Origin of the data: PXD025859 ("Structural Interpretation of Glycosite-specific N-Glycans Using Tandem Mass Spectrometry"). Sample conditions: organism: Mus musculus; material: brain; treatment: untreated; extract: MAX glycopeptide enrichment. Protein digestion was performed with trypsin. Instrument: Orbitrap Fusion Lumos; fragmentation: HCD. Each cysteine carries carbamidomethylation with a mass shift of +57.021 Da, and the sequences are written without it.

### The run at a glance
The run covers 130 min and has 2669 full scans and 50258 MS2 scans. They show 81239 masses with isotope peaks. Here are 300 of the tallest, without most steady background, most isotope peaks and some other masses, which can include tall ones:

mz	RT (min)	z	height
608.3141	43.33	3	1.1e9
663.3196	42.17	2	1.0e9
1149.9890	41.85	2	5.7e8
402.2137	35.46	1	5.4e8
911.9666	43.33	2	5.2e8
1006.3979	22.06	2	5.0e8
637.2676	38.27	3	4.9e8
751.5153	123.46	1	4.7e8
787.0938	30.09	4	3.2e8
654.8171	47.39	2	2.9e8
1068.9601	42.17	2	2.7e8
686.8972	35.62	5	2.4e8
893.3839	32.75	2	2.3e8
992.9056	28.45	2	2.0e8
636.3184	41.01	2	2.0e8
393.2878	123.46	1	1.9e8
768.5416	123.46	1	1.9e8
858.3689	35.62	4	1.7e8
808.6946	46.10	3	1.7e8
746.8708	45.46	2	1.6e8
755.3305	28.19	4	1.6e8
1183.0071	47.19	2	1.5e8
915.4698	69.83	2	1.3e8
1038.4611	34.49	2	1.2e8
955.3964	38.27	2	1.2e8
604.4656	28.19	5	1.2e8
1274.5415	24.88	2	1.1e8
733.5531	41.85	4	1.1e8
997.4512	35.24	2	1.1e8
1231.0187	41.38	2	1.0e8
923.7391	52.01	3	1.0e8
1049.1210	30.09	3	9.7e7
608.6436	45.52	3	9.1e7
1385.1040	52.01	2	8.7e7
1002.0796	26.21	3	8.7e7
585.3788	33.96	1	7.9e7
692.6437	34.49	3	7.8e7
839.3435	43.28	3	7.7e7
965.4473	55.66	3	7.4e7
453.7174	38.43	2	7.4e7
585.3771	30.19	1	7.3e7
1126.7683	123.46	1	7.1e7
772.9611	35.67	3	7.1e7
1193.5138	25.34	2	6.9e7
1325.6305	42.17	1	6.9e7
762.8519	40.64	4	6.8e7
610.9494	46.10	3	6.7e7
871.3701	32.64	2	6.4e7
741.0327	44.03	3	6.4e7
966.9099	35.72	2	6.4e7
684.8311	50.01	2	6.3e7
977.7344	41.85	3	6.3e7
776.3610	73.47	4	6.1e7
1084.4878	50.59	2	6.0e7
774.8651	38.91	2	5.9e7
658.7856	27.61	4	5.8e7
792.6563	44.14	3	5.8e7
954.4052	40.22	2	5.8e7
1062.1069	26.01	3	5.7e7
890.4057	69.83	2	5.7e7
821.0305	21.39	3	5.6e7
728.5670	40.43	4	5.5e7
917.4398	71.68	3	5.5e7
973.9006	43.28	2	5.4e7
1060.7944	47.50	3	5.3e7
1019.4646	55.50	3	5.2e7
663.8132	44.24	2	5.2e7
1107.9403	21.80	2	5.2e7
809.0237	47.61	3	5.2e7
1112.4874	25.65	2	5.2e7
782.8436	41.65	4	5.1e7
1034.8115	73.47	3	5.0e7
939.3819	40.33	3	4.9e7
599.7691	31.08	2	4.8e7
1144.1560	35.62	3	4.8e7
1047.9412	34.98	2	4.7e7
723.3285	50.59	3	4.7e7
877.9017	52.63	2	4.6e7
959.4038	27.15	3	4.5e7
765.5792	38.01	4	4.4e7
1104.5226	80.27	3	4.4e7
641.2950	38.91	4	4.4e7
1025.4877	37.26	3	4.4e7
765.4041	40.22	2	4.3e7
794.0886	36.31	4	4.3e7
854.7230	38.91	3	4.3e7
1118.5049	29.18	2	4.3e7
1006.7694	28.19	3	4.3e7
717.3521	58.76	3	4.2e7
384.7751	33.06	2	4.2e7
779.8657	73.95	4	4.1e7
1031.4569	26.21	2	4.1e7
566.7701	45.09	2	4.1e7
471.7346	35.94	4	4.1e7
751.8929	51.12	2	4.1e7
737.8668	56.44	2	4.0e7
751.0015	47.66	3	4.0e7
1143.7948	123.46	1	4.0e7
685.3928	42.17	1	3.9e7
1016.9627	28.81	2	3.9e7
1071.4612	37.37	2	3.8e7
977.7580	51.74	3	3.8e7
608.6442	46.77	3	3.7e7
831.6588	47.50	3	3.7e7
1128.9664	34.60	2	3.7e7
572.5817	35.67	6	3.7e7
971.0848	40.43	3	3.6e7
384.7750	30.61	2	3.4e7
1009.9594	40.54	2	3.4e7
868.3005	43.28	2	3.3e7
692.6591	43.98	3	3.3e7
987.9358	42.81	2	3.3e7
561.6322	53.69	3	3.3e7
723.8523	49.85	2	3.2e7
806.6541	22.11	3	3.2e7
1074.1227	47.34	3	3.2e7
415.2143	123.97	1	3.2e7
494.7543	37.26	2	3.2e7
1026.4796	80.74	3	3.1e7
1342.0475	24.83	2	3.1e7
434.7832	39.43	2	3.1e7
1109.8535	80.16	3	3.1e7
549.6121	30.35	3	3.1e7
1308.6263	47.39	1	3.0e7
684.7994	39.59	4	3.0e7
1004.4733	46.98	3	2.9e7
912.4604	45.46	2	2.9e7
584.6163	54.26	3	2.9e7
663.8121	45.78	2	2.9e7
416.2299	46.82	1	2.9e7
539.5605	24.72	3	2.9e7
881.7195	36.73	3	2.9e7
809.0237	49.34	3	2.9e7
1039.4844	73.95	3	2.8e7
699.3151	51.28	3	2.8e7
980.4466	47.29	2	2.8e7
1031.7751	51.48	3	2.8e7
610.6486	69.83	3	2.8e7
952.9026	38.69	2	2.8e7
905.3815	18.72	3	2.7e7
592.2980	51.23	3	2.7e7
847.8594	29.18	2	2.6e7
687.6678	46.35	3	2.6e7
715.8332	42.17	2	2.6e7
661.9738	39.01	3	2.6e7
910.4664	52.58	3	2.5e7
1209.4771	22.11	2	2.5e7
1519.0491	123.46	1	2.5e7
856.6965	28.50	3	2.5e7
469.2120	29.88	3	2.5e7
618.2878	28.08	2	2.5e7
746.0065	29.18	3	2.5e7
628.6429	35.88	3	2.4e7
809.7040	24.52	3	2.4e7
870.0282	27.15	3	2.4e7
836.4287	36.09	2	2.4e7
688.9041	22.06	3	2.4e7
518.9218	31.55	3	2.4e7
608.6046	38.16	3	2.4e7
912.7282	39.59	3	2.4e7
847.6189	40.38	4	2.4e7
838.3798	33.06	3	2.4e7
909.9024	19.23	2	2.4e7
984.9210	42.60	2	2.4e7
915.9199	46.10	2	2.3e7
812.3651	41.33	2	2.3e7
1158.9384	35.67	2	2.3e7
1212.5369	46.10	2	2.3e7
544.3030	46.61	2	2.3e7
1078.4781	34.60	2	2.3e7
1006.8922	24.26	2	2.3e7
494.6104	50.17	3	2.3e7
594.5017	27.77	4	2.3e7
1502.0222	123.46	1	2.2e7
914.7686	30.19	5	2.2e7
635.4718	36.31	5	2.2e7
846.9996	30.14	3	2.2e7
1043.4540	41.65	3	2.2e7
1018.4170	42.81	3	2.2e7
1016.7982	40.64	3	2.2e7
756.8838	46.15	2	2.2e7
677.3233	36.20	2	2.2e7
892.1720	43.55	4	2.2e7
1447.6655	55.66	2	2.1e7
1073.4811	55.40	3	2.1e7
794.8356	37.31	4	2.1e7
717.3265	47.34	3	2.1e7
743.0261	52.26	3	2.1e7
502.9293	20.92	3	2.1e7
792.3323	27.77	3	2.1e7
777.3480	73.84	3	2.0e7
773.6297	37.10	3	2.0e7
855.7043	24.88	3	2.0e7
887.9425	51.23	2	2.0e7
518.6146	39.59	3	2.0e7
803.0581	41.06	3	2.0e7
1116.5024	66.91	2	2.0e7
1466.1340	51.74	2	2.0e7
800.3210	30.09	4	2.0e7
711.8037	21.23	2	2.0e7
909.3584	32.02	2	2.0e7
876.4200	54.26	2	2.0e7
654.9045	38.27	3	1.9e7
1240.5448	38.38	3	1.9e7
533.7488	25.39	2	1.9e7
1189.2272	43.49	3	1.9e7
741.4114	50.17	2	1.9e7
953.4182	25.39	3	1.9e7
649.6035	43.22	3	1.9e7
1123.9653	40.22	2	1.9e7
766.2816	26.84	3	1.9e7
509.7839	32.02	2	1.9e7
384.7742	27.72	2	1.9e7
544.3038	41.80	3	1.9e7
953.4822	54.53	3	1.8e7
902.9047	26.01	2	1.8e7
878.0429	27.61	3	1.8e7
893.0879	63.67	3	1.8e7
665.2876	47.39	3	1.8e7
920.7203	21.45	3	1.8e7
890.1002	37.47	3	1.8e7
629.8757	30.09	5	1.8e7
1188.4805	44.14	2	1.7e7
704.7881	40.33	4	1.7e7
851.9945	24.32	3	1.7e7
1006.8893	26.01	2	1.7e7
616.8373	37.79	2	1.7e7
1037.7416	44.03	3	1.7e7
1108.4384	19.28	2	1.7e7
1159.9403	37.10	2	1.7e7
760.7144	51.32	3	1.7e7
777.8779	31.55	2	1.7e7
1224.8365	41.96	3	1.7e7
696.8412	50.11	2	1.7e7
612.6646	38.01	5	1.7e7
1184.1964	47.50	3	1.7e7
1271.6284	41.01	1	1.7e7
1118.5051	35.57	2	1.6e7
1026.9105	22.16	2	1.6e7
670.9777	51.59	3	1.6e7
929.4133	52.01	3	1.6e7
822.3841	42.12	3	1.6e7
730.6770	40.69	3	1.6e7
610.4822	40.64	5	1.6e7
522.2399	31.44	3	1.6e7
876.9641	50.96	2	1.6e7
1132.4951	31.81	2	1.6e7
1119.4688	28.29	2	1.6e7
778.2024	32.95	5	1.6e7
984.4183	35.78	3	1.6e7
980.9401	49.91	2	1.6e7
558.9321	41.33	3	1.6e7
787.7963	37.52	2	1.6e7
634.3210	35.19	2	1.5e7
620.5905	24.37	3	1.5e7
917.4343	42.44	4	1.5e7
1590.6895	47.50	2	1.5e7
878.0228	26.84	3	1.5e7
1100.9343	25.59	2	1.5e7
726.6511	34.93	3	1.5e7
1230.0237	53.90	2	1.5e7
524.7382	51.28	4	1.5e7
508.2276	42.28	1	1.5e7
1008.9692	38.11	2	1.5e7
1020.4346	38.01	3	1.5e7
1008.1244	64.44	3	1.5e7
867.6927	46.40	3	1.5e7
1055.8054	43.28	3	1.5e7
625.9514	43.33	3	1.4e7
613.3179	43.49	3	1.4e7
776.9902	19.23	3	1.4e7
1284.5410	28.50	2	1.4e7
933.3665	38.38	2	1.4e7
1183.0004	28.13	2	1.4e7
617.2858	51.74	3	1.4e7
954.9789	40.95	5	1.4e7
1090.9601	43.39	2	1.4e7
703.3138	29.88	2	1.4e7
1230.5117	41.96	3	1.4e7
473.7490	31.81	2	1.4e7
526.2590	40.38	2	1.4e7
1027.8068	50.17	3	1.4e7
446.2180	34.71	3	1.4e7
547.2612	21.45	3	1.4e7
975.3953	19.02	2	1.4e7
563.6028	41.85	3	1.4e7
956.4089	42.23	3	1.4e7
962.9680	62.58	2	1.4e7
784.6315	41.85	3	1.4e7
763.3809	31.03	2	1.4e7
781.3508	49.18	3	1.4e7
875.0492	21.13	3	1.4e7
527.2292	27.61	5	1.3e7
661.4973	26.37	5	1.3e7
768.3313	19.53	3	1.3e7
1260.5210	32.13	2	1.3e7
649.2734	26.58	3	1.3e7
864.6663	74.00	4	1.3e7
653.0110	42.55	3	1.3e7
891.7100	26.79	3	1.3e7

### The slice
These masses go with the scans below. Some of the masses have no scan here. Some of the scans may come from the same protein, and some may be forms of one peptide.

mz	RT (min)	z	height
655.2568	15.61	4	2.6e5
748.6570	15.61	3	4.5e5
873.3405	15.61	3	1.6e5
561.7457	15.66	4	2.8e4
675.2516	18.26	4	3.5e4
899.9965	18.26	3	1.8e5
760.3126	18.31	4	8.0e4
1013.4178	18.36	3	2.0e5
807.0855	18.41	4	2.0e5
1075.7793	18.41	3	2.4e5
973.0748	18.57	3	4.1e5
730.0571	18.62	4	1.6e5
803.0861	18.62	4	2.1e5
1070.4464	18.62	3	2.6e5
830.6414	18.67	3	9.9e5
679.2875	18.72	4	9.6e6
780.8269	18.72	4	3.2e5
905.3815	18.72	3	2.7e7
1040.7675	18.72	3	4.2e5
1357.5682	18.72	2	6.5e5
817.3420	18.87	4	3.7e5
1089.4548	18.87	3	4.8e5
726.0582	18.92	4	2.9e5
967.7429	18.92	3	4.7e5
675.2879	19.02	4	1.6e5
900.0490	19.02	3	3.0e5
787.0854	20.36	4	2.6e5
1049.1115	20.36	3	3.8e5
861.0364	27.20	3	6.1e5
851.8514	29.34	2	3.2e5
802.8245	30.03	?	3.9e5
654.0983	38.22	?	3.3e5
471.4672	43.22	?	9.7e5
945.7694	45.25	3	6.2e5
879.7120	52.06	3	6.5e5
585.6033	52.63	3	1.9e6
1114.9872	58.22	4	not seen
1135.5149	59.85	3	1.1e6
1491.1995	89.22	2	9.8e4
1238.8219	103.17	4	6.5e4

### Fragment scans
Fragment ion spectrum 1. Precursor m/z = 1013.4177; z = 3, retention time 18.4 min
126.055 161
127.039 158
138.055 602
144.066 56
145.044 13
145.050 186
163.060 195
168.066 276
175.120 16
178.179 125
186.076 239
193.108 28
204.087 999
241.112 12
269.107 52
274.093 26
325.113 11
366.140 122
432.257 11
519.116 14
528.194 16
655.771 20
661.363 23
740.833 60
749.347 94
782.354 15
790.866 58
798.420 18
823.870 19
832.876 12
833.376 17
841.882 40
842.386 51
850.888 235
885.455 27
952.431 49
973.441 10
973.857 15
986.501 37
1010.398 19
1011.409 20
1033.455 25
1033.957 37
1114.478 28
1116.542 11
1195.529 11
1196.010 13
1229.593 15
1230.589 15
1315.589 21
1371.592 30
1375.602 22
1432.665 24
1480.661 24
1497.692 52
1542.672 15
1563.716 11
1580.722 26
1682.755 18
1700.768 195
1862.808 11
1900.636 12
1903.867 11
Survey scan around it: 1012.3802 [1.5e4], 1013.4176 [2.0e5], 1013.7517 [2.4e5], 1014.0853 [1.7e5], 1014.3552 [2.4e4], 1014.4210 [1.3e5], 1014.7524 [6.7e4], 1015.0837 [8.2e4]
Ions assigned:
- 175.120: y1
- 432.257: y4
- 661.363: y6
- 798.420: y7
- 885.455: y8
- 986.501: y9
- 1229.593: y11
- 269.107: b2
- 241.112: a2
- 138.055: ox HexNAc fragment
- 144.066: ox HexNAc fragment
- 168.066: ox HexNAc-2H2O
- 186.076: ox HexNAc-H2O
- 204.087: ox HexNAc
- 366.140: ox HexHexNAc
- 528.194: ox Hex2HexNAc
- 749.347: Y0²⁺
- 850.888: Y1²⁺
- 952.431: Y2²⁺
- 1033.455: Y3²⁺
- 1114.478: Y4²⁺
- 1497.692: Y0
- 1700.768: Y1
- 1903.867: Y2
- 1033.957: Y3²⁺ isotope
- 1230.589: y11 isotope
Rank 1: HMNETSHTQGSLR carrying about 1541 Da of N-glycan of unsettled composition
Confidence: 90%

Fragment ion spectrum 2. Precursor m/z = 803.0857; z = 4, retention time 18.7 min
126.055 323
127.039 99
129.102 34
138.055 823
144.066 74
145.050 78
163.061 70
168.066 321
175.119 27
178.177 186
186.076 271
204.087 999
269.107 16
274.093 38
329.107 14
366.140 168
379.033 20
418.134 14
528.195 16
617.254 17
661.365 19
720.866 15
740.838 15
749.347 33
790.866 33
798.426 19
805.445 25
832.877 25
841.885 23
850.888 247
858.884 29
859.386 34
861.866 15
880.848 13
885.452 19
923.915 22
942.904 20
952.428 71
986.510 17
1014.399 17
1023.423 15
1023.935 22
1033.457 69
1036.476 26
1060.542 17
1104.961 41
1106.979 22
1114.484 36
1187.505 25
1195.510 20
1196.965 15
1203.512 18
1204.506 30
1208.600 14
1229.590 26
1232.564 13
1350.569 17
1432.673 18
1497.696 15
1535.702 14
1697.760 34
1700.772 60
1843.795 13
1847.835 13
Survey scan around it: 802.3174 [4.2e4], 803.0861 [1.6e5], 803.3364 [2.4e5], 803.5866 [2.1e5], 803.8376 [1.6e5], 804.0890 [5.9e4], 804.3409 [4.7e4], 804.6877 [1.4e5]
Ions assigned:
- 175.119: y1
- 661.365: y6
- 798.426: y7
- 885.452: y8
- 986.510: y9
- 1229.590: y11
- 269.107: b2
- 138.055: ox HexNAc fragment
- 144.066: ox HexNAc fragment
- 168.066: ox HexNAc-2H2O
- 186.076: ox HexNAc-H2O
- 204.087: ox HexNAc
- 366.140: ox HexHexNAc
- 528.195: ox Hex2HexNAc
- 749.347: Y0²⁺
- 850.888: Y1²⁺
- 923.915: Y1+Fuc²⁺
- 952.428: Y2²⁺
- 1033.457: Y3²⁺
- 1114.484: Y4²⁺
- 1195.510: Y5²⁺
- 1497.696: Y0
- 1700.772: Y1
Rank 1: HMNETSHTQGSLR plus an N-glycan near 1712 Da; its composition is open
Confidence: 90%

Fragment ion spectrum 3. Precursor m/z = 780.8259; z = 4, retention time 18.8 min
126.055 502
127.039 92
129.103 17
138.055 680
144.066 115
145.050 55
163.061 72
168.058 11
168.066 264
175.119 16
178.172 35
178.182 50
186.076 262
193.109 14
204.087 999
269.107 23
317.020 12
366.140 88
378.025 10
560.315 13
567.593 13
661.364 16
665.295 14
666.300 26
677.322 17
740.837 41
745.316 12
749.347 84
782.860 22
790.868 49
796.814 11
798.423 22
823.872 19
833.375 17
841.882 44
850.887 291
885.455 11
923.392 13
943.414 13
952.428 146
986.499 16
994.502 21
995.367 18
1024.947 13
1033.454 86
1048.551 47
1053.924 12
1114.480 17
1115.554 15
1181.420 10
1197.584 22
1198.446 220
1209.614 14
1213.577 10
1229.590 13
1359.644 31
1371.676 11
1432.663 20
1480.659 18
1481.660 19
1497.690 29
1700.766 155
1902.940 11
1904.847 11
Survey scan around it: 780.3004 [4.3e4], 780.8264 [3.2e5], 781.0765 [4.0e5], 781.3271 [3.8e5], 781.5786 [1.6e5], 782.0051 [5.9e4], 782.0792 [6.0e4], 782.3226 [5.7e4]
Ions assigned:
- 175.119: y1
- 560.315: y5
- 661.364: y6
- 798.423: y7
- 885.455: y8
- 986.499: y9
- 1115.554: y10
- 1229.590: y11
- 269.107: b2
- 138.055: ox HexNAc fragment
- 144.066: ox HexNAc fragment
- 168.066: ox HexNAc-2H2O
- 186.076: ox HexNAc-H2O
- 204.087: ox HexNAc
- 366.140: ox HexHexNAc
- 567.593: Y1³⁺
- 749.347: Y0²⁺
- 850.887: Y1²⁺
- 952.428: Y2²⁺
- 1033.454: Y3²⁺
- 1114.480: Y4²⁺
- 1497.690: Y0
- 1700.766: Y1
Rank 1: HMN[+1622.5816]ETSHTQGSLR
Confidence: 90%

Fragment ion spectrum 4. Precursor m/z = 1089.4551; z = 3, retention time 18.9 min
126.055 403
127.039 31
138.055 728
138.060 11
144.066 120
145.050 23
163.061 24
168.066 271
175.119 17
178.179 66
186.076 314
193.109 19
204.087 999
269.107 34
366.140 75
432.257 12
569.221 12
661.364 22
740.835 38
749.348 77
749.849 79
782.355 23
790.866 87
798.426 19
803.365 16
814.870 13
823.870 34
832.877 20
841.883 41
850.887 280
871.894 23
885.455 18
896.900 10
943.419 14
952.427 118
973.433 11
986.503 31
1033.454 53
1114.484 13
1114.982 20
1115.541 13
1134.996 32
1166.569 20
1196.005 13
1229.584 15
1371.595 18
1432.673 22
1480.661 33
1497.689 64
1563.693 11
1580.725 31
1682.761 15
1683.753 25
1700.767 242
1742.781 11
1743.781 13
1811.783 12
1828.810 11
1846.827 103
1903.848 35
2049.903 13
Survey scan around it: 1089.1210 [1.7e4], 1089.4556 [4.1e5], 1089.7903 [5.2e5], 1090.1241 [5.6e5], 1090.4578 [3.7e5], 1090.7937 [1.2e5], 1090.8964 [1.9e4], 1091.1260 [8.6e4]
Ions assigned:
- 175.119: y1
- 432.257: y4
- 661.364: y6
- 798.426: y7
- 885.455: y8
- 986.503: y9
- 1115.541: y10
- 1229.584: y11
- 269.107: b2
- 138.055: ox HexNAc fragment
- 144.066: ox HexNAc fragment
- 168.066: ox HexNAc-2H2O
- 186.076: ox HexNAc-H2O
- 204.087: ox HexNAc
- 366.140: ox HexHexNAc
- 749.348: Y0²⁺
- 850.887: Y1²⁺
- 952.427: Y2²⁺
- 1033.454: Y3²⁺
- 1114.484: Y4²⁺
- 1497.689: Y0
- 1700.767: Y1
- 1846.827: Y1+Fuc
- 1903.848: Y2
- 2049.903: Y2+Fuc
- 749.849: Y0²⁺ isotope
- 1114.982: Y4²⁺ isotope
Rank 1: HMNETSHTQGSLR, glycosylated (about 1769 Da of glycan, composition uncertain)
Confidence: 90%

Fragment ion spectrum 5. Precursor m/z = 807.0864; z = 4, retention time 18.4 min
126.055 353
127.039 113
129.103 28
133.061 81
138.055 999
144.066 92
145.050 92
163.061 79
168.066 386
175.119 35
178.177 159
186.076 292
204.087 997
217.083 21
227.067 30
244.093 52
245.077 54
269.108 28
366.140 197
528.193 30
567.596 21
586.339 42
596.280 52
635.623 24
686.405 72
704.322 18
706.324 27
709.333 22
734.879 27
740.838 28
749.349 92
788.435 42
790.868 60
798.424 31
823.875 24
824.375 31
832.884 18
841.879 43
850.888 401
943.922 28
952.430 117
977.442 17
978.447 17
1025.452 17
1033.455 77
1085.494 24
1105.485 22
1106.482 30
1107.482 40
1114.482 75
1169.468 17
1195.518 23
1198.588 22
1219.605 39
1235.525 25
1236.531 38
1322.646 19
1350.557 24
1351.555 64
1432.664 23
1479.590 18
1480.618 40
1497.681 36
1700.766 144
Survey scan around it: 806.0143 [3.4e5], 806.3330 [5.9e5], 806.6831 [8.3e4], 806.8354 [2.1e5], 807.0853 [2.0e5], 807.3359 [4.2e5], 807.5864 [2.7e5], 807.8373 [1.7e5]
Ions assigned:
- 175.119: y1
- 798.424: y7
- 269.108: b2
- 138.055: ox HexNAc fragment
- 144.066: ox HexNAc fragment
- 168.066: ox HexNAc-2H2O
- 186.076: ox HexNAc-H2O
- 204.087: ox HexNAc
- 366.140: ox HexHexNAc
- 528.193: ox Hex2HexNAc
- 567.596: Y1³⁺
- 749.349: Y0²⁺
- 850.888: Y1²⁺
- 952.430: Y2²⁺
- 1025.452: Y2+Fuc²⁺
- 1033.455: Y3²⁺
- 1114.482: Y4²⁺
- 1195.518: Y5²⁺
- 1497.681: Y0
- 1700.766: Y1
- 244.093: int. NE
Rank 1: HMNETSHTQGSLR, glycosylated (about 1728 Da of glycan, composition uncertain)
Confidence: 90%

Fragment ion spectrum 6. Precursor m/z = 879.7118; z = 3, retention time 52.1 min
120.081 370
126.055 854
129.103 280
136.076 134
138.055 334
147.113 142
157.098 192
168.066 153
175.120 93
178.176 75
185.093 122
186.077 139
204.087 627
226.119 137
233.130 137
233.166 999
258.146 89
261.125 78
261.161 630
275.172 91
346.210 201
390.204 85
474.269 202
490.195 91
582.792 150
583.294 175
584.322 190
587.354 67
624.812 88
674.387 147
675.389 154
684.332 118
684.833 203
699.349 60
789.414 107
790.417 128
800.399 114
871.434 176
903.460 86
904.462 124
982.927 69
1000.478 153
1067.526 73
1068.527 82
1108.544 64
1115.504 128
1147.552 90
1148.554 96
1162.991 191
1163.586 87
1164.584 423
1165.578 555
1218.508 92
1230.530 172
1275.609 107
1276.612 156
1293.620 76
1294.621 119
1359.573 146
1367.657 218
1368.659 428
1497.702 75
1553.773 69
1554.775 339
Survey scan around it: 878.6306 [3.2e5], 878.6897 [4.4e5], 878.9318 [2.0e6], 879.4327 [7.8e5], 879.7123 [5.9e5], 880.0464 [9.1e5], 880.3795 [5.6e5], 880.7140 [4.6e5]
Ions assigned:
- 175.120: y1
- 584.322: y4
- 699.349: y5
- 800.399: y6
- 871.434: y7
- 1000.478: y8
- 1115.504: y9
- 1230.530: y10
- 1359.573: y11
- 982.927: y17²⁺
- 1162.991: y21²⁺
- 185.093: b2
- 1218.508: y22-NH3²⁺
- 157.098: a2
- 120.081: imm. F
- 136.076: imm. Y
Rank 1: SPQGSSESTSSDKEDDEATDYVFR
Confidence: 99%

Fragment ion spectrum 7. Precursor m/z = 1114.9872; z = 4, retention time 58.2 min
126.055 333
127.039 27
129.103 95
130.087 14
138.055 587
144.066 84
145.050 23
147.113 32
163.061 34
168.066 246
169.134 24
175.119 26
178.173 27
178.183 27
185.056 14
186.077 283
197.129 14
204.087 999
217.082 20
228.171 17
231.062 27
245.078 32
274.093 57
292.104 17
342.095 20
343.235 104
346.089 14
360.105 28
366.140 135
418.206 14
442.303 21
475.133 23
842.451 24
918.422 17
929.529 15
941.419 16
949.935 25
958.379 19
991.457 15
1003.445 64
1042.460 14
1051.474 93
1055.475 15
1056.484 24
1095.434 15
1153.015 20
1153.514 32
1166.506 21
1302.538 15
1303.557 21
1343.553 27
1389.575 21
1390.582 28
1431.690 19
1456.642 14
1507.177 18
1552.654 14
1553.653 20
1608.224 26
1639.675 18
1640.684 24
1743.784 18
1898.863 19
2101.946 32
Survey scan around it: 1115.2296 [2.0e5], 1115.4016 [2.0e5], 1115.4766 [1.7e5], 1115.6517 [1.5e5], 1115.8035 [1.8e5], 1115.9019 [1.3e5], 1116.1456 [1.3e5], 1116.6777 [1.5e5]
Ions assigned: nothing assigned
Rank 1: unknown

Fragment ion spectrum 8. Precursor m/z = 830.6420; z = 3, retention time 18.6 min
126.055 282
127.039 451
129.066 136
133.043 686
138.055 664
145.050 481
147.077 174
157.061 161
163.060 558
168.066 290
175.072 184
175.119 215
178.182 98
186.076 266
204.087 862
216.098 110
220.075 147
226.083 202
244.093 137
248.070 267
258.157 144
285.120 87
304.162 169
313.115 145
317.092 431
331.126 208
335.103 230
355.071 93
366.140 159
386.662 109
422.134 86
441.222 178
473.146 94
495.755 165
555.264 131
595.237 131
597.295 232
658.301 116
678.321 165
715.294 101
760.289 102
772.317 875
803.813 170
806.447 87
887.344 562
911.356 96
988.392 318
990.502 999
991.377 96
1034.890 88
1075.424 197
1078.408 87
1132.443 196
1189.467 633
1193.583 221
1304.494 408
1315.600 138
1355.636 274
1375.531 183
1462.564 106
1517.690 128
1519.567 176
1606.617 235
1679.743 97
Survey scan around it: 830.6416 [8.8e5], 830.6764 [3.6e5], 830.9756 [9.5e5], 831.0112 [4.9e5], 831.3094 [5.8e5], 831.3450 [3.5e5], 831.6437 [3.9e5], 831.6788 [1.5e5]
Ions assigned:
- 175.119: y1
- 304.162: y2
- 441.222: y3
- 555.264: y4
- 715.294: y5
- 772.317: y6
- 386.662: y6²⁺
- 887.344: y7
- 988.392: y8
- 1075.424: y9
- 1132.443: y10
- 1189.467: y11
- 595.237: y11²⁺
- 1304.494: y12
- 1375.531: y13
- 1462.564: y14
- 760.289: y15²⁺
- 1606.617: y16
- 803.813: y16²⁺
- 911.356: y18²⁺
- 991.377: y19²⁺
- 1034.890: y20²⁺
- 1078.408: y21²⁺
- 175.072: b2
- 335.103: b3
- 422.134: b4
- 157.061: b2-H2O
- 317.092: b3-H2O
- 147.077: a2
- 216.098: int. SQ
- 220.075: int. SC-CO
- 244.093: int. ADG
- 248.070: int. SC
- 331.126: int. GSAD
- 133.043: imm. C(cam)
Rank 1: SSCSSCSQSGSADGGSTN[+0.9840]GCNHER
Confidence: 99%

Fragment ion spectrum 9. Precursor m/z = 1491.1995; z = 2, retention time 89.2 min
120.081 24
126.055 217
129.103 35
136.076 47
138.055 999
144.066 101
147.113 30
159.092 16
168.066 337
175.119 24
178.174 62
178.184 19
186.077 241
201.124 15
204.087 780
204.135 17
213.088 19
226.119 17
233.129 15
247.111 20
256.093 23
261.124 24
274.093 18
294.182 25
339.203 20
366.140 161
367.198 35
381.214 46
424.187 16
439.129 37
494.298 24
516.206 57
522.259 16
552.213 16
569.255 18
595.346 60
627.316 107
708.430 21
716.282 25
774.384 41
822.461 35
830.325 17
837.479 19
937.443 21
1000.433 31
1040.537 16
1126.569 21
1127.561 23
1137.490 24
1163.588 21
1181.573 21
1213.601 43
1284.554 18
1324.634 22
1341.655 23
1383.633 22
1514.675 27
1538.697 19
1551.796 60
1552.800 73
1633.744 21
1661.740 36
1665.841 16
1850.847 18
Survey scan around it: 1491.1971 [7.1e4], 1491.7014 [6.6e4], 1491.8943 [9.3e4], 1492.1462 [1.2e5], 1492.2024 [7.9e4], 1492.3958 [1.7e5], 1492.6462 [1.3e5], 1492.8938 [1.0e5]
Ions assigned:
- 147.113: y1
- 294.182: y2
- 381.214: y3
- 494.298: y4
- 595.346: y5
- 708.430: y6
- 837.479: y7
- 1126.569: y10
- 1213.601: y11
- 1341.655: y12
- 1551.796: y14
- 1665.841: y15
- 129.103: y1-H2O
- 1324.634: y12-NH3
- 256.093: b3-H2O
- 120.081: imm. F
- 136.076: imm. Y
- 1552.800: y14 isotope
Rank 1: GSEYLCYDLSQNPIQSSSDEITLSFK
Confidence: 90%

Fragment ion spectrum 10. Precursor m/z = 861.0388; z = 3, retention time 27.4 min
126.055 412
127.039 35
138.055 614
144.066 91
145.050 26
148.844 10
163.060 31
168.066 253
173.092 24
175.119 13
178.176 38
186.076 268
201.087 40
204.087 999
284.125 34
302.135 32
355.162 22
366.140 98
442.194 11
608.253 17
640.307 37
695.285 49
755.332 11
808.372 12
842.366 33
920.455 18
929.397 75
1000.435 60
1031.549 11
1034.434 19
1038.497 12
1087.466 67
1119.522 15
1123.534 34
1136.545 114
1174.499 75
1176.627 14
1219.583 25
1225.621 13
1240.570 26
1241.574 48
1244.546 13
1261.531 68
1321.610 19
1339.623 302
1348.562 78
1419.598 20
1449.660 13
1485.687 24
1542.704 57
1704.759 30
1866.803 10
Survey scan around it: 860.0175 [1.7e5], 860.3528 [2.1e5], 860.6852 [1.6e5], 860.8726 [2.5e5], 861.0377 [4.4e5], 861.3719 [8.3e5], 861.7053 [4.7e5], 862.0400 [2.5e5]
Ions assigned:
- 608.253: y6
- 695.285: y7
- 808.372: y8
- 138.055: ox HexNAc fragment
- 144.066: ox HexNAc fragment
- 168.066: ox HexNAc-2H2O
- 186.076: ox HexNAc-H2O
- 204.087: ox HexNAc
- 366.140: ox HexHexNAc
- 1136.545: Y0
- 1339.623: Y1
- 1485.687: Y1+Fuc
- 1542.704: Y2
- 1704.759: Y3
- 1866.803: Y4
Rank 1: ITNISSDDSGK plus an N-glycan near 1445 Da; its composition is open
Confidence: 90%

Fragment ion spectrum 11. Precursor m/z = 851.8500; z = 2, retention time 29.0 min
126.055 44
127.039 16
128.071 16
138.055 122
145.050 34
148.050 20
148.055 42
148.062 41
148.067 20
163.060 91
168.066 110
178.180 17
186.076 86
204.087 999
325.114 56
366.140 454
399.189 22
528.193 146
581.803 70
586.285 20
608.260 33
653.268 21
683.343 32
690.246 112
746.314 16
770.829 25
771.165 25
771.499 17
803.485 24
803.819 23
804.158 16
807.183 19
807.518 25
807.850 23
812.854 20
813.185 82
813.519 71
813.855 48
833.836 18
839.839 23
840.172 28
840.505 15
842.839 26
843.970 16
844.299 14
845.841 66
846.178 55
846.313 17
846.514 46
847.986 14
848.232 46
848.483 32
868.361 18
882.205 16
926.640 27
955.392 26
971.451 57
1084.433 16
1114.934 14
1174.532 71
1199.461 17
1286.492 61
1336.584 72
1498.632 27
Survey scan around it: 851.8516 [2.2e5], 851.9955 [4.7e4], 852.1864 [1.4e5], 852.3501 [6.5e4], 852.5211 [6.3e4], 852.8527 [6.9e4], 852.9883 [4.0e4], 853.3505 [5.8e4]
Ions assigned:
- 653.268: y6
- 868.361: y8
- 955.392: y9
- 1084.433: y10
- 1199.461: y11
- 1286.492: y12
- 399.189: b4-H2O
- 842.839: prec-H2O²⁺
Rank 1: DSTISN[+0.9840]ESSQSCSSGR
Confidence: 90%

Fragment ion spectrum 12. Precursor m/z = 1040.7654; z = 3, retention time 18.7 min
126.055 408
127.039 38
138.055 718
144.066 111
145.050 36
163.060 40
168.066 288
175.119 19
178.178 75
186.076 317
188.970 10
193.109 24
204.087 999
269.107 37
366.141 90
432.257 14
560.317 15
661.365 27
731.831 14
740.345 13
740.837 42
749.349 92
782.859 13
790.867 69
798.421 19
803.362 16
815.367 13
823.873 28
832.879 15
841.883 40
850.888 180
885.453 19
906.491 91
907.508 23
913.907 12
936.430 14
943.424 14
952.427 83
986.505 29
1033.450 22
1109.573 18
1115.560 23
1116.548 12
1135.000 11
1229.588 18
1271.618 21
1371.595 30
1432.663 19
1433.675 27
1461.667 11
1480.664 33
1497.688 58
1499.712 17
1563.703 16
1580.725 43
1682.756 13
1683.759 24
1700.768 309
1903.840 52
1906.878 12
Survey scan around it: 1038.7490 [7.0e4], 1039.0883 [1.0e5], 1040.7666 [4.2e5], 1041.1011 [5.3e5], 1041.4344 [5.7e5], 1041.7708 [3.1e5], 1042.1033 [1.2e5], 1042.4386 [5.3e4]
Ions assigned:
- 175.119: y1
- 432.257: y4
- 560.317: y5
- 661.365: y6
- 798.421: y7
- 885.453: y8
- 986.505: y9
- 1229.588: y11
- 269.107: b2
- 138.055: ox HexNAc fragment
- 144.066: ox HexNAc fragment
- 168.066: ox HexNAc-2H2O
- 186.076: ox HexNAc-H2O
- 204.087: ox HexNAc
- 366.141: ox HexHexNAc
- 749.349: Y0²⁺
- 850.888: Y1²⁺
- 952.427: Y2²⁺
- 1033.450: Y3²⁺
- 1497.688: Y0
- 1700.768: Y1
- 1903.840: Y2
Rank 1: HMN[+1622.5816]ETSHTQGSLR
Confidence: 90%

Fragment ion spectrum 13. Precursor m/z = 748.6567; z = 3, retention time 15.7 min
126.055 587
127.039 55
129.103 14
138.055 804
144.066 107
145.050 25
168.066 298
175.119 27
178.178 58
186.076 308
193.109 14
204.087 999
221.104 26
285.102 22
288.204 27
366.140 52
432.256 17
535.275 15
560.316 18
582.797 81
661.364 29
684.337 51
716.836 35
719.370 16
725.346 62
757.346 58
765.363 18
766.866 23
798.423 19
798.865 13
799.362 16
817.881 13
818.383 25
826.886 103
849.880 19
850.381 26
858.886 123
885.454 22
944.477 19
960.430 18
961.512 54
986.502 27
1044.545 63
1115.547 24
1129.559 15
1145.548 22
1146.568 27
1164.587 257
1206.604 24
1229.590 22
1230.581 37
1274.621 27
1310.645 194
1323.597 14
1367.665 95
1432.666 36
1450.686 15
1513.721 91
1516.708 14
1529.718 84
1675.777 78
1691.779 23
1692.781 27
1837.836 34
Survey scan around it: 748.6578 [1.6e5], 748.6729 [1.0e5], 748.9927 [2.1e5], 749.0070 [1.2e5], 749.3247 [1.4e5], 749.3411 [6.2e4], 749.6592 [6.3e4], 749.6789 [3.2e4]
Ions assigned:
- 175.119: y1
- 288.204: y2
- 432.256: y4
- 560.316: y5
- 661.364: y6
- 798.423: y7
- 885.454: y8
- 986.502: y9
- 1115.547: y10
- 1229.590: y11
- 285.102: b2
- 221.104: b2-CH4SO
- 138.055: ox HexNAc fragment
- 144.066: ox HexNAc fragment
- 168.066: ox HexNAc-2H2O
- 186.076: ox HexNAc-H2O
- 204.087: ox HexNAc
- 366.140: ox HexHexNAc
- 757.346: Y0²⁺
- 858.886: Y1²⁺
- 960.430: Y2²⁺
Rank 1: HM[+15.9949]N[+730.2644]ETSHTQGSLR
Confidence: 90%

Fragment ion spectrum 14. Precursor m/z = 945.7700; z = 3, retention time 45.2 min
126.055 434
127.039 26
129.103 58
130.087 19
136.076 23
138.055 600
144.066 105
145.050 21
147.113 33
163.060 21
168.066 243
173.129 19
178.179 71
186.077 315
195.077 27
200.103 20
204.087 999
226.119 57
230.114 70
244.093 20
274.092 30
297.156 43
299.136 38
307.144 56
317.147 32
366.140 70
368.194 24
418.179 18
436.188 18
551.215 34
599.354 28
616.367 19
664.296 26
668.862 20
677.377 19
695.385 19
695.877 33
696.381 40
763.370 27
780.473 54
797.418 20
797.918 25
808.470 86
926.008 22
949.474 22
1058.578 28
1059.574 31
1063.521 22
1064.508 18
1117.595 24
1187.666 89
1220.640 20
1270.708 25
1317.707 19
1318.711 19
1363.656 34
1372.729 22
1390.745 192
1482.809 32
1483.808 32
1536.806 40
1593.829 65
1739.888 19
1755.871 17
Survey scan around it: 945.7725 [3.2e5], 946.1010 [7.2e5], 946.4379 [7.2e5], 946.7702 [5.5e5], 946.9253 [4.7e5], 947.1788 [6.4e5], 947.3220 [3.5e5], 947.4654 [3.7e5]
Ions assigned:
- 147.113: y1
- 616.367: y6
- 1059.574: y10
- 129.103: y1-H2O
- 130.087: y1-NH3
- 226.119: b2-NH3
- 138.055: ox HexNAc fragment
- 144.066: ox HexNAc fragment
- 168.066: ox HexNAc-2H2O
- 186.077: ox HexNAc-H2O
- 204.087: ox HexNAc
- 366.140: ox HexHexNAc
- 695.877: Y1²⁺
- 797.418: Y2²⁺
- 1187.666: Y0
- 1390.745: Y1
- 1536.806: Y1+Fuc
- 1593.829: Y2
- 1739.888: Y2+Fuc
- 1755.871: Y3
- 696.381: Y1²⁺ isotope
- 797.918: Y2²⁺ isotope
Rank 1: KN[+1647.6132]ITDLVEGAK
Confidence: 90%

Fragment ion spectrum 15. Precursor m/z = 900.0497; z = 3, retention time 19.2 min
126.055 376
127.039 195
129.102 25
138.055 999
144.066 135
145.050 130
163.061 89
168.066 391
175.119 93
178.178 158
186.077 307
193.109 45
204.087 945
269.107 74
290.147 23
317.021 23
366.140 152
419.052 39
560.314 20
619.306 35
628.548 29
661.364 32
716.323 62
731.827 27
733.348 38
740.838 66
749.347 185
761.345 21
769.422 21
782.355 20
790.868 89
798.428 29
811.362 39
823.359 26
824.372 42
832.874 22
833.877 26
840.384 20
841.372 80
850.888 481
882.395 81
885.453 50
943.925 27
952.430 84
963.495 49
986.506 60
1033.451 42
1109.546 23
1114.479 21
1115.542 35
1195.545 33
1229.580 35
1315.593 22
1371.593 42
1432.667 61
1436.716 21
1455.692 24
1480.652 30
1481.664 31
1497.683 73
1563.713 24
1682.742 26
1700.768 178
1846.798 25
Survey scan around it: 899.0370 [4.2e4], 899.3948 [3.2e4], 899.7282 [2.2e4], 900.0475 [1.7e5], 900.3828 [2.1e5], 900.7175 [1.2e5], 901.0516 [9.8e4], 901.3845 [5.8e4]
Ions assigned:
- 175.119: y1
- 560.314: y5
- 661.364: y6
- 798.428: y7
- 885.453: y8
- 986.506: y9
- 1115.542: y10
- 1229.580: y11
- 269.107: b2
- 138.055: ox HexNAc fragment
- 144.066: ox HexNAc fragment
- 168.066: ox HexNAc-2H2O
- 186.077: ox HexNAc-H2O
- 204.087: ox HexNAc
- 366.140: ox HexHexNAc
- 749.347: Y0²⁺
- 850.888: Y1²⁺
- 952.430: Y2²⁺
- 1033.451: Y3²⁺
- 1114.479: Y4²⁺
- 1497.683: Y0
- 1700.768: Y1
- 1846.798: Y1+Fuc
Rank 1: HMNETSHTQGSLR with an N-glycan of about 1200 Da, composition not settled
Confidence: 90%

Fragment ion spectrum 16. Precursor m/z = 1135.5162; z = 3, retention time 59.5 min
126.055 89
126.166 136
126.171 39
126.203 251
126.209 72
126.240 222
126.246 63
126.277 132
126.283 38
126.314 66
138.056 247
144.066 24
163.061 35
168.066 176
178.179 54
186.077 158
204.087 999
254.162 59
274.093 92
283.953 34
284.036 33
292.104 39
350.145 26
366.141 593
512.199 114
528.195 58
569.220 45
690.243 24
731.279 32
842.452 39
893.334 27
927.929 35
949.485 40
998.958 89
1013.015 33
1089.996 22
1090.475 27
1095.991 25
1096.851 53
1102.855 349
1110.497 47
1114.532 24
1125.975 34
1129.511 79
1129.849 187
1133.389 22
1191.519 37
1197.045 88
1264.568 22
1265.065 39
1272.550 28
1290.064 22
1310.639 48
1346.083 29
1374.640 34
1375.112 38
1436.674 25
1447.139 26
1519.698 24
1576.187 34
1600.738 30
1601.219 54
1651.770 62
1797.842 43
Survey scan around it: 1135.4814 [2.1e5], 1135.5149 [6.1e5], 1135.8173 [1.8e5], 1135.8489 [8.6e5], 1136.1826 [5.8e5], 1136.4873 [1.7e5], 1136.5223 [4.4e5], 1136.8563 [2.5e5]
Ions assigned:
- 1600.738: y13
- 998.958: y19²⁺
- 1125.975: y21²⁺
- 1576.187: y33²⁺
- 254.162: b2
- 1310.639: b16-H3PO4
- 1102.855: prec-H3PO4³⁺
- 1129.511: prec-H2O³⁺
- 1129.849: prec-NH3³⁺
Rank 1: RPAASSAAAASAAASS[+79.9663]PAGGGGEAQELLEHCGVCR
Confidence: 35%
Other possibilities: RPAASSAAAASAAAS[+79.9663]SPAGGGGEAQELLEHCGVCR, probability 5%; something else, probability 60%

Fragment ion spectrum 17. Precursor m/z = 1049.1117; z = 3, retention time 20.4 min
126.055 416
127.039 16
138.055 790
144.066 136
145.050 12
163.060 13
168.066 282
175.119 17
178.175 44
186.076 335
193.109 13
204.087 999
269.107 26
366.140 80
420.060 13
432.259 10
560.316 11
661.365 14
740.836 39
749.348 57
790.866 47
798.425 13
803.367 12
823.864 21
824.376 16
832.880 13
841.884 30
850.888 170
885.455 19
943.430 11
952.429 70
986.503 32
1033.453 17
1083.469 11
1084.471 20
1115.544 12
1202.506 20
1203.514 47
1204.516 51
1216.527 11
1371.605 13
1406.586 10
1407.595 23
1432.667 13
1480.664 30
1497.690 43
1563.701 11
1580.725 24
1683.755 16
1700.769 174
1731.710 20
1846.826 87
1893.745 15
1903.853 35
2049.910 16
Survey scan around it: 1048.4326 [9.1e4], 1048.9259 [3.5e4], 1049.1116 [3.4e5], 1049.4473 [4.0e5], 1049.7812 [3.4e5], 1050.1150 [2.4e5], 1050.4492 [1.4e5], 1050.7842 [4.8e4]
Ions assigned:
- 175.119: y1
- 432.259: y4
- 560.316: y5
- 661.365: y6
- 798.425: y7
- 885.455: y8
- 986.503: y9
- 1115.544: y10
- 269.107: b2
- 138.055: ox HexNAc fragment
- 144.066: ox HexNAc fragment
- 168.066: ox HexNAc-2H2O
- 186.076: ox HexNAc-H2O
- 204.087: ox HexNAc
- 366.140: ox HexHexNAc
- 749.348: Y0²⁺
- 850.888: Y1²⁺
- 952.429: Y2²⁺
- 1033.453: Y3²⁺
- 1497.690: Y0
- 1700.769: Y1
- 1846.826: Y1+Fuc
- 1903.853: Y2
- 2049.910: Y2+Fuc
Rank 1: HMN[+1647.6132]ETSHTQGSLR
Confidence: 90%

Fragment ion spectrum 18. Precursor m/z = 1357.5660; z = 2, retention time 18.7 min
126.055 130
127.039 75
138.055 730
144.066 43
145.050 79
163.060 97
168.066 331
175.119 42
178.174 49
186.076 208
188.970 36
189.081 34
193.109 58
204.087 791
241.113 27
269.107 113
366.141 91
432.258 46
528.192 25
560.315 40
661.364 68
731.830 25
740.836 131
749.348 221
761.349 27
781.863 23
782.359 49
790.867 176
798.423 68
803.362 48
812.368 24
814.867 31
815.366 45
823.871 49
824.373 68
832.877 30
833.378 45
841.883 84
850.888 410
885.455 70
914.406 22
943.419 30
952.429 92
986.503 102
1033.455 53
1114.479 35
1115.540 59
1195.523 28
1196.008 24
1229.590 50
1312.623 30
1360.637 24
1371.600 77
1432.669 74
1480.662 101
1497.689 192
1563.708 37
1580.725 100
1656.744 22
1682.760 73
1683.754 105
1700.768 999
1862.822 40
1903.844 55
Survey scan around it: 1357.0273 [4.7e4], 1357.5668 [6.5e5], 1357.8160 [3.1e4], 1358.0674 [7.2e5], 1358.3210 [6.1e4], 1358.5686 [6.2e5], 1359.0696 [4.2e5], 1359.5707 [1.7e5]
Ions assigned:
- 175.119: y1
- 432.258: y4
- 560.315: y5
- 661.364: y6
- 798.423: y7
- 885.455: y8
- 986.503: y9
- 1115.540: y10
- 1229.590: y11
- 1360.637: y12
- 269.107: b2
- 241.113: a2
- 138.055: ox HexNAc fragment
- 144.066: ox HexNAc fragment
- 168.066: ox HexNAc-2H2O
- 186.076: ox HexNAc-H2O
- 204.087: ox HexNAc
- 366.141: ox HexHexNAc
- 528.192: ox Hex2HexNAc
- 749.348: Y0²⁺
- 850.888: Y1²⁺
- 952.429: Y2²⁺
- 1033.455: Y3²⁺
- 1114.479: Y4²⁺
- 1497.689: Y0
- 1700.768: Y1
- 1903.844: Y2
Rank 1: HMNETSHTQGSLR, glycosylated (about 1216 Da of glycan, composition uncertain)
Confidence: 90%

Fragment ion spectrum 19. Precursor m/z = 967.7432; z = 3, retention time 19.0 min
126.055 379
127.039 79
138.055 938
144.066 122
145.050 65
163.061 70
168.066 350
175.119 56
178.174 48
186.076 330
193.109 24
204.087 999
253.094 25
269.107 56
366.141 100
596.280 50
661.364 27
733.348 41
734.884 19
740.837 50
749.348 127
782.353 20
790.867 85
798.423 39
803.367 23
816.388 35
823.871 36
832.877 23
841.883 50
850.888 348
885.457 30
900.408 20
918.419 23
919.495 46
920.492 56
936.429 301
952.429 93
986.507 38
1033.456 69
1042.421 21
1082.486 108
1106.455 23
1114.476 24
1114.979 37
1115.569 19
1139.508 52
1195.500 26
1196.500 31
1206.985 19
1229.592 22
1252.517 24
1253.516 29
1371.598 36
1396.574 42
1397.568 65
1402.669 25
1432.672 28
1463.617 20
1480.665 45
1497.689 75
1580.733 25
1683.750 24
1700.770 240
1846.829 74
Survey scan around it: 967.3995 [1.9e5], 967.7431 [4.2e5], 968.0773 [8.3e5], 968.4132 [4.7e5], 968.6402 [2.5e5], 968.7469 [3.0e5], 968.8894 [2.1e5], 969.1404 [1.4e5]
Ions assigned:
- 175.119: y1
- 661.364: y6
- 798.423: y7
- 885.457: y8
- 986.507: y9
- 1229.592: y11
- 269.107: b2
- 138.055: ox HexNAc fragment
- 144.066: ox HexNAc fragment
- 168.066: ox HexNAc-2H2O
- 186.076: ox HexNAc-H2O
- 204.087: ox HexNAc
- 366.141: ox HexHexNAc
- 749.348: Y0²⁺
- 850.888: Y1²⁺
- 952.429: Y2²⁺
- 1033.456: Y3²⁺
- 1114.476: Y4²⁺
- 1195.500: Y5²⁺
- 1497.689: Y0
- 1700.770: Y1
- 1846.829: Y1+Fuc
- 1114.979: Y4²⁺ isotope
Rank 1: HMNETSHTQGSLR, glycosylated (about 1404 Da of glycan, composition uncertain)
Confidence: 90%

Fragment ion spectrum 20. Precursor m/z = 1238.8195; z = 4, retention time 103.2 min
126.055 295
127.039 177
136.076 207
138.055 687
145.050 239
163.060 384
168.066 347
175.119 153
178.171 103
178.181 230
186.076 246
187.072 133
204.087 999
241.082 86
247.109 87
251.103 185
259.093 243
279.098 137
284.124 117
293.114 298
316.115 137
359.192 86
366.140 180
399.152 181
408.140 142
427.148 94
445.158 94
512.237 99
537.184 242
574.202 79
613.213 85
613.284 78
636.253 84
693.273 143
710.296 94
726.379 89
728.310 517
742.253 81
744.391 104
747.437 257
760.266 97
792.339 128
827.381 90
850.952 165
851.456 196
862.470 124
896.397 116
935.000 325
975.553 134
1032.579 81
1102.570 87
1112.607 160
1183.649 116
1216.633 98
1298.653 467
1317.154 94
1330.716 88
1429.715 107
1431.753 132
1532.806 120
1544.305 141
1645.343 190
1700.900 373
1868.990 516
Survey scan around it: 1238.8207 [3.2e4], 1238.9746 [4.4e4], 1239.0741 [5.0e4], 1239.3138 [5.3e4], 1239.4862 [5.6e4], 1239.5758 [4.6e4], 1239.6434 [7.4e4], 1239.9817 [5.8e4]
Ions assigned: nothing assigned
Rank 1: no peptide assigned

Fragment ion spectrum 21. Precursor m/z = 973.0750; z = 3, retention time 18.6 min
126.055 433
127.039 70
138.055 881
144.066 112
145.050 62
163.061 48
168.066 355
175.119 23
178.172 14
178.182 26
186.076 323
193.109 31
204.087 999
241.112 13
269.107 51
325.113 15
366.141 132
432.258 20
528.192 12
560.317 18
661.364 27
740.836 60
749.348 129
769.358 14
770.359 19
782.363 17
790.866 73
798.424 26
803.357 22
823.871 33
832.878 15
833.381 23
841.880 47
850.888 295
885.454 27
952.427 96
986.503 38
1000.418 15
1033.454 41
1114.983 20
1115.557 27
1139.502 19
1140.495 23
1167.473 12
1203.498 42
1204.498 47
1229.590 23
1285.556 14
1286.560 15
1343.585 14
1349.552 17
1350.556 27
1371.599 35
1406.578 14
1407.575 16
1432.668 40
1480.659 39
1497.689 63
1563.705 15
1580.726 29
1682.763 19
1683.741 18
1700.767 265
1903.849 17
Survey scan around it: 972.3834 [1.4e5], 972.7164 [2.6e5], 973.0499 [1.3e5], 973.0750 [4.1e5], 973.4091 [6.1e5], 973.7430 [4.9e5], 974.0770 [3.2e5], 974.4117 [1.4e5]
Ions assigned:
- 175.119: y1
- 432.258: y4
- 560.317: y5
- 661.364: y6
- 798.424: y7
- 885.454: y8
- 986.503: y9
- 1229.590: y11
- 269.107: b2
- 241.112: a2
- 138.055: ox HexNAc fragment
- 144.066: ox HexNAc fragment
- 168.066: ox HexNAc-2H2O
- 186.076: ox HexNAc-H2O
- 204.087: ox HexNAc
- 366.141: ox HexHexNAc
- 528.192: ox Hex2HexNAc
- 749.348: Y0²⁺
- 850.888: Y1²⁺
- 952.427: Y2²⁺
- 1033.454: Y3²⁺
- 1497.689: Y0
- 1700.767: Y1
- 1903.849: Y2
Rank 1: HMNETSHTQGSLR, glycosylated (about 1420 Da of glycan, composition uncertain)
Confidence: 90%

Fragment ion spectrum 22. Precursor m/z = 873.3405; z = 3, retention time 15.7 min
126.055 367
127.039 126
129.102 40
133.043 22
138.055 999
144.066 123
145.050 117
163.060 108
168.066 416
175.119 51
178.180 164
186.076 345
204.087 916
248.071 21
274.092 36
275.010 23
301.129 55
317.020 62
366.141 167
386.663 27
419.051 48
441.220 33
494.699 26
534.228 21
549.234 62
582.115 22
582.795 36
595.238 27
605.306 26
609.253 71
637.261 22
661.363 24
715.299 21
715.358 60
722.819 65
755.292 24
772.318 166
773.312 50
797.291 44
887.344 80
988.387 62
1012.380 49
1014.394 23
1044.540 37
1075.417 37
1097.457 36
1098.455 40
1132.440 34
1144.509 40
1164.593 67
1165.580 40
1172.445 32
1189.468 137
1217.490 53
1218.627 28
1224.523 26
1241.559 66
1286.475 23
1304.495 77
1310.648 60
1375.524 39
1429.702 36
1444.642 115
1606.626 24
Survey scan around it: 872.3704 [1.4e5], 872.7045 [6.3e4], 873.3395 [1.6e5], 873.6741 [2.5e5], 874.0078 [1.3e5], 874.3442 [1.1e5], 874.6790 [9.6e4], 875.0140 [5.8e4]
Relative to scan 8, the neutral mass is about 128.10 Da heavier. Shared peaks include that scan's y8, y9, y10, y11, y11²⁺, y12, y13 and y16.
Ions assigned:
- 175.119: y1
- 441.220: y3
- 715.299: y5
- 772.318: y6
- 386.663: y6²⁺
- 887.344: y7
- 988.387: y8
- 494.699: y8²⁺
- 1075.417: y9
- 1132.440: y10
- 1189.468: y11
- 595.238: y11²⁺
- 1304.495: y12
- 1375.524: y13
- 1606.626: y16
- 637.261: b6
- 797.291: b7
- 1012.380: b9
- 755.292: y6-NH3
- 1172.445: y11-NH3
- 1286.475: y12-H2O
- 133.043: imm. C(cam)
Rank 1: KSSCSSCSQSGSADGGSTN[+0.9840]GCNHER
Confidence: 99%

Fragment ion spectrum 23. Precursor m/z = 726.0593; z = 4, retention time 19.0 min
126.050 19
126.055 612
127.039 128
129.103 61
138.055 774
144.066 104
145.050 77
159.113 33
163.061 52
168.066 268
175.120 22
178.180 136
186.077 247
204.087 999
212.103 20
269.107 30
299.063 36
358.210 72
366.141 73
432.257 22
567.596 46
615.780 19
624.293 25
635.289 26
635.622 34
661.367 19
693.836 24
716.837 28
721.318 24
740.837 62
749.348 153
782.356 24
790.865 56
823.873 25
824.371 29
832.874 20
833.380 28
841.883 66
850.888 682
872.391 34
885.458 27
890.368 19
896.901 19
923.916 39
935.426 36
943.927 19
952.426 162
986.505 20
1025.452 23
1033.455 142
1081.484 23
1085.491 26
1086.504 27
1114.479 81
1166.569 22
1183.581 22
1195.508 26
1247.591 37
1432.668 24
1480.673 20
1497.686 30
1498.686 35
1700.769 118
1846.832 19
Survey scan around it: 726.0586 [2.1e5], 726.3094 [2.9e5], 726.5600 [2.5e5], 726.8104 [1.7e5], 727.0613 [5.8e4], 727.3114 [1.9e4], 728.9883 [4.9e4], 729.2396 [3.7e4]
Ions assigned:
- 175.120: y1
- 432.257: y4
- 661.367: y6
- 885.458: y8
- 986.505: y9
- 269.107: b2
- 358.210: y3-NH3
- 126.050: b2-H2O²⁺
- 138.055: ox HexNAc fragment
- 144.066: ox HexNAc fragment
- 168.066: ox HexNAc-2H2O
- 186.077: ox HexNAc-H2O
- 204.087: ox HexNAc
- 366.141: ox HexHexNAc
- 567.596: Y1³⁺
- 635.289: Y2³⁺
- 749.348: Y0²⁺
- 850.888: Y1²⁺
- 923.916: Y1+Fuc²⁺
- 952.426: Y2²⁺
- 1025.452: Y2+Fuc²⁺
- 1033.455: Y3²⁺
- 1114.479: Y4²⁺
- 1195.508: Y5²⁺
- 1497.686: Y0
- 1700.769: Y1
- 1846.832: Y1+Fuc
- 635.622: Y2³⁺ isotope
- 1498.686: Y0 isotope
Rank 1: HMNETSHTQGSLR plus an N-glycan near 1404 Da; its composition is open
Confidence: 90%

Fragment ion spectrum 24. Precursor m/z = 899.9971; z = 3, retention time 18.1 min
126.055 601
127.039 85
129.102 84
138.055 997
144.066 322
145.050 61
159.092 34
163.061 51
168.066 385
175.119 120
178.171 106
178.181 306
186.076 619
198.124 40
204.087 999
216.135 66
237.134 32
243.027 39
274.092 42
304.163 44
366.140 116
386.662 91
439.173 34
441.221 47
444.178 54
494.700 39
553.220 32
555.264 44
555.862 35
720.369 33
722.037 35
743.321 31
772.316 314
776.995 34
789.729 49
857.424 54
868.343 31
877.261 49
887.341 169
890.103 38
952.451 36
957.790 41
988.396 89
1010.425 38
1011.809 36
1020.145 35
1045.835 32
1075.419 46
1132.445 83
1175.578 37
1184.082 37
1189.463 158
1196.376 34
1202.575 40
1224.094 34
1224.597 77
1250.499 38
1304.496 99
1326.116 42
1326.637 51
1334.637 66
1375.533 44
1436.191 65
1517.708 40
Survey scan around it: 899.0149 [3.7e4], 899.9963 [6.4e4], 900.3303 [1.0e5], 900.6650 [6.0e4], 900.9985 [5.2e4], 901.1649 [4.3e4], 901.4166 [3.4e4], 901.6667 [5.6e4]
Relative to scan 22, the neutral mass is about 79.97 Da heavier. The peaks in common include that scan's y7, y8, y8²⁺, y9, y10, y11, y12 and y13. Moved by the same mass: scan 22's b7 to 877.261.
Ions assigned:
- 175.119: y1
- 304.163: y2
- 441.221: y3
- 555.264: y4
- 772.316: y6
- 386.662: y6²⁺
- 887.341: y7
- 444.178: y7²⁺
- 988.396: y8
- 494.700: y8²⁺
- 1075.419: y9
- 1132.445: y10
- 1189.463: y11
- 1304.496: y12
- 1375.533: y13
- 216.135: b2
- 877.261: b7
- 198.124: b2-H2O
Rank 1: KSS[+79.9663]CSSCSQSGSADGGSTN[+0.9840]GCNHER
Confidence: 90%

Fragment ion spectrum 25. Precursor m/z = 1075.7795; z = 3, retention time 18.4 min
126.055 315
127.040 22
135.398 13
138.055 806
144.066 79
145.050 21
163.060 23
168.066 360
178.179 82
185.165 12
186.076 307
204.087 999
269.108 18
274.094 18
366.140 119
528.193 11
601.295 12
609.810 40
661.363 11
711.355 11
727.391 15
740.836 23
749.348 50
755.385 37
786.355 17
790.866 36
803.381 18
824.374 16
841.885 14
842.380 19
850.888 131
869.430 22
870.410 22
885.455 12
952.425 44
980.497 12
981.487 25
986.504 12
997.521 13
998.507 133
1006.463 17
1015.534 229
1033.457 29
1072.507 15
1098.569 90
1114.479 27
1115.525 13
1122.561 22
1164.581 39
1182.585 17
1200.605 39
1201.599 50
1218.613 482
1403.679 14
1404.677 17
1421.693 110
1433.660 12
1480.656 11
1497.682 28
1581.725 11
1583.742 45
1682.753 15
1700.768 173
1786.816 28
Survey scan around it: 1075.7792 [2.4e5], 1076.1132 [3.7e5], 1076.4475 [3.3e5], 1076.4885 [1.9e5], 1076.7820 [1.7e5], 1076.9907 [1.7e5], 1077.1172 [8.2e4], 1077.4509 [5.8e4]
Ions assigned:
- 661.363: y6
- 885.455: y8
- 986.504: y9
- 269.108: b2
- 138.055: ox HexNAc fragment
- 144.066: ox HexNAc fragment
- 168.066: ox HexNAc-2H2O
- 186.076: ox HexNAc-H2O
- 204.087: ox HexNAc
- 366.140: ox HexHexNAc
- 528.193: ox Hex2HexNAc
- 749.348: Y0²⁺
- 850.888: Y1²⁺
- 952.425: Y2²⁺
- 1033.457: Y3²⁺
- 1114.479: Y4²⁺
- 1497.682: Y0
- 1700.768: Y1
Rank 1: HMNETSHTQGSLR with an N-glycan of about 1728 Da, composition not settled
Confidence: 90%

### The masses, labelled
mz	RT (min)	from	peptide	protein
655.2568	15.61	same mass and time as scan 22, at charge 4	KSSCSSCSQSGSADGGSTN[+0.9840]GCNHER	Sgsm1
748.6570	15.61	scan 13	HM[+15.9949]N[+730.2644]ETSHTQGSLR	Ntrk2
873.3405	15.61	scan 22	KSSCSSCSQSGSADGGSTN[+0.9840]GCNHER	Sgsm1
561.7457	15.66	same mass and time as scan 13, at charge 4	HM[+15.9949]N[+730.2644]ETSHTQGSLR	Ntrk2
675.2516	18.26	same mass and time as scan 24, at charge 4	KSS[+79.9663]CSSCSQSGSADGGSTN[+0.9840]GCNHER	Sgsm1
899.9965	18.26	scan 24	KSS[+79.9663]CSSCSQSGSADGGSTN[+0.9840]GCNHER	Sgsm1
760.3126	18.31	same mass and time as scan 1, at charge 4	HMNETSHTQGSLR, glycosylated (about 1541 Da of glycan, composition uncertain)	Ntrk2
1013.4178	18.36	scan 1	HMNETSHTQGSLR, glycosylated (about 1541 Da of glycan, composition uncertain)	Ntrk2
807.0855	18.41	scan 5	HMNETSHTQGSLR with an N-glycan of about 1728 Da, composition not settled	Ntrk2
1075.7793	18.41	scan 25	HMNETSHTQGSLR carrying about 1728 Da of N-glycan of unsettled composition	Ntrk2
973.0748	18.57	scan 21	HMNETSHTQGSLR, glycosylated (about 1420 Da of glycan, composition uncertain)	Ntrk2
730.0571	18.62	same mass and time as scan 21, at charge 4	HMNETSHTQGSLR with an N-glycan of about 1420 Da, composition not settled	Ntrk2
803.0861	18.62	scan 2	HMNETSHTQGSLR with an N-glycan of about 1712 Da, composition not settled	Ntrk2
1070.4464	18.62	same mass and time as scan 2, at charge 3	HMNETSHTQGSLR with an N-glycan of about 1712 Da, composition not settled	Ntrk2
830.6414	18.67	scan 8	SSCSSCSQSGSADGGSTN[+0.9840]GCNHER	Sgsm1
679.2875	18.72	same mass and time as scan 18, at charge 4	HMNETSHTQGSLR with an N-glycan of about 1216 Da, composition not settled	Ntrk2
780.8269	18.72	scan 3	HMN[+1622.5816]ETSHTQGSLR	Ntrk2
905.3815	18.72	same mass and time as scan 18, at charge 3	HMNETSHTQGSLR plus an N-glycan near 1216 Da; its composition is open	Ntrk2
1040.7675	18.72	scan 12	HMN[+1622.5816]ETSHTQGSLR	Ntrk2
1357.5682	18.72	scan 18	HMNETSHTQGSLR with an N-glycan of about 1216 Da, composition not settled	Ntrk2
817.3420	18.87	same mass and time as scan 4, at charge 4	HMNETSHTQGSLR, glycosylated (about 1769 Da of glycan, composition uncertain)	Ntrk2
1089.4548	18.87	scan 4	HMNETSHTQGSLR, glycosylated (about 1769 Da of glycan, composition uncertain)	Ntrk2
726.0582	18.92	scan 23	HMNETSHTQGSLR with an N-glycan of about 1404 Da, composition not settled	Ntrk2
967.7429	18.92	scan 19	HMNETSHTQGSLR carrying about 1404 Da of N-glycan of unsettled composition	Ntrk2
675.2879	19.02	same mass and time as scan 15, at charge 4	HMNETSHTQGSLR plus an N-glycan near 1200 Da; its composition is open	Ntrk2
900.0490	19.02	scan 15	HMNETSHTQGSLR, glycosylated (about 1200 Da of glycan, composition uncertain)	Ntrk2
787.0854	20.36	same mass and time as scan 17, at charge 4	HMN[+1647.6132]ETSHTQGSLR	Ntrk2
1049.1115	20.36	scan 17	HMN[+1647.6132]ETSHTQGSLR	Ntrk2
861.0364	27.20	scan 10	ITNISSDDSGK plus an N-glycan near 1445 Da; its composition is open	Ntrk2
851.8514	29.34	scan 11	DSTISN[+0.9840]ESSQSCSSGR	Sgsm1
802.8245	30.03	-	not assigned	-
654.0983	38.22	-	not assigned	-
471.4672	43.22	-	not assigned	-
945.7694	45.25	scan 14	KN[+1647.6132]ITDLVEGAK	Slc44a2
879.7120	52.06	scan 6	SPQGSSESTSSDKEDDEATDYVFR	Sgsm1
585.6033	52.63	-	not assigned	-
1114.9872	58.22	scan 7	not assigned	-
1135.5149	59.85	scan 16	RPAASSAAAASAAASS[+79.9663]PAGGGGEAQELLEHCGVCR (only a guess)	Trim28, if the peptide is right
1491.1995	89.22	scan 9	GSEYLCYDLSQNPIQSSSDEITLSFK	Nrxn3 (or a close relative)
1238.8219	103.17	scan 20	not assigned	-

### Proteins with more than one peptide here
- Scans 1, 2, 3, 4, 5, 10, 12, 13, 15, 17, 18, 19, 21, 23 and 25: 2 peptides of BDNF/NT-3 growth factors receptor (Ntrk2, P15209). These scans cover residues 239-262 of its 821 residues.
- Scans 6, 8, 11, 22 and 24: 4 peptides of Small G protein signaling modulator 1 (Sgsm1, Q8BPQ7). These scans cover residues 397-420, 453-477 and 645-660 of its 1093 residues.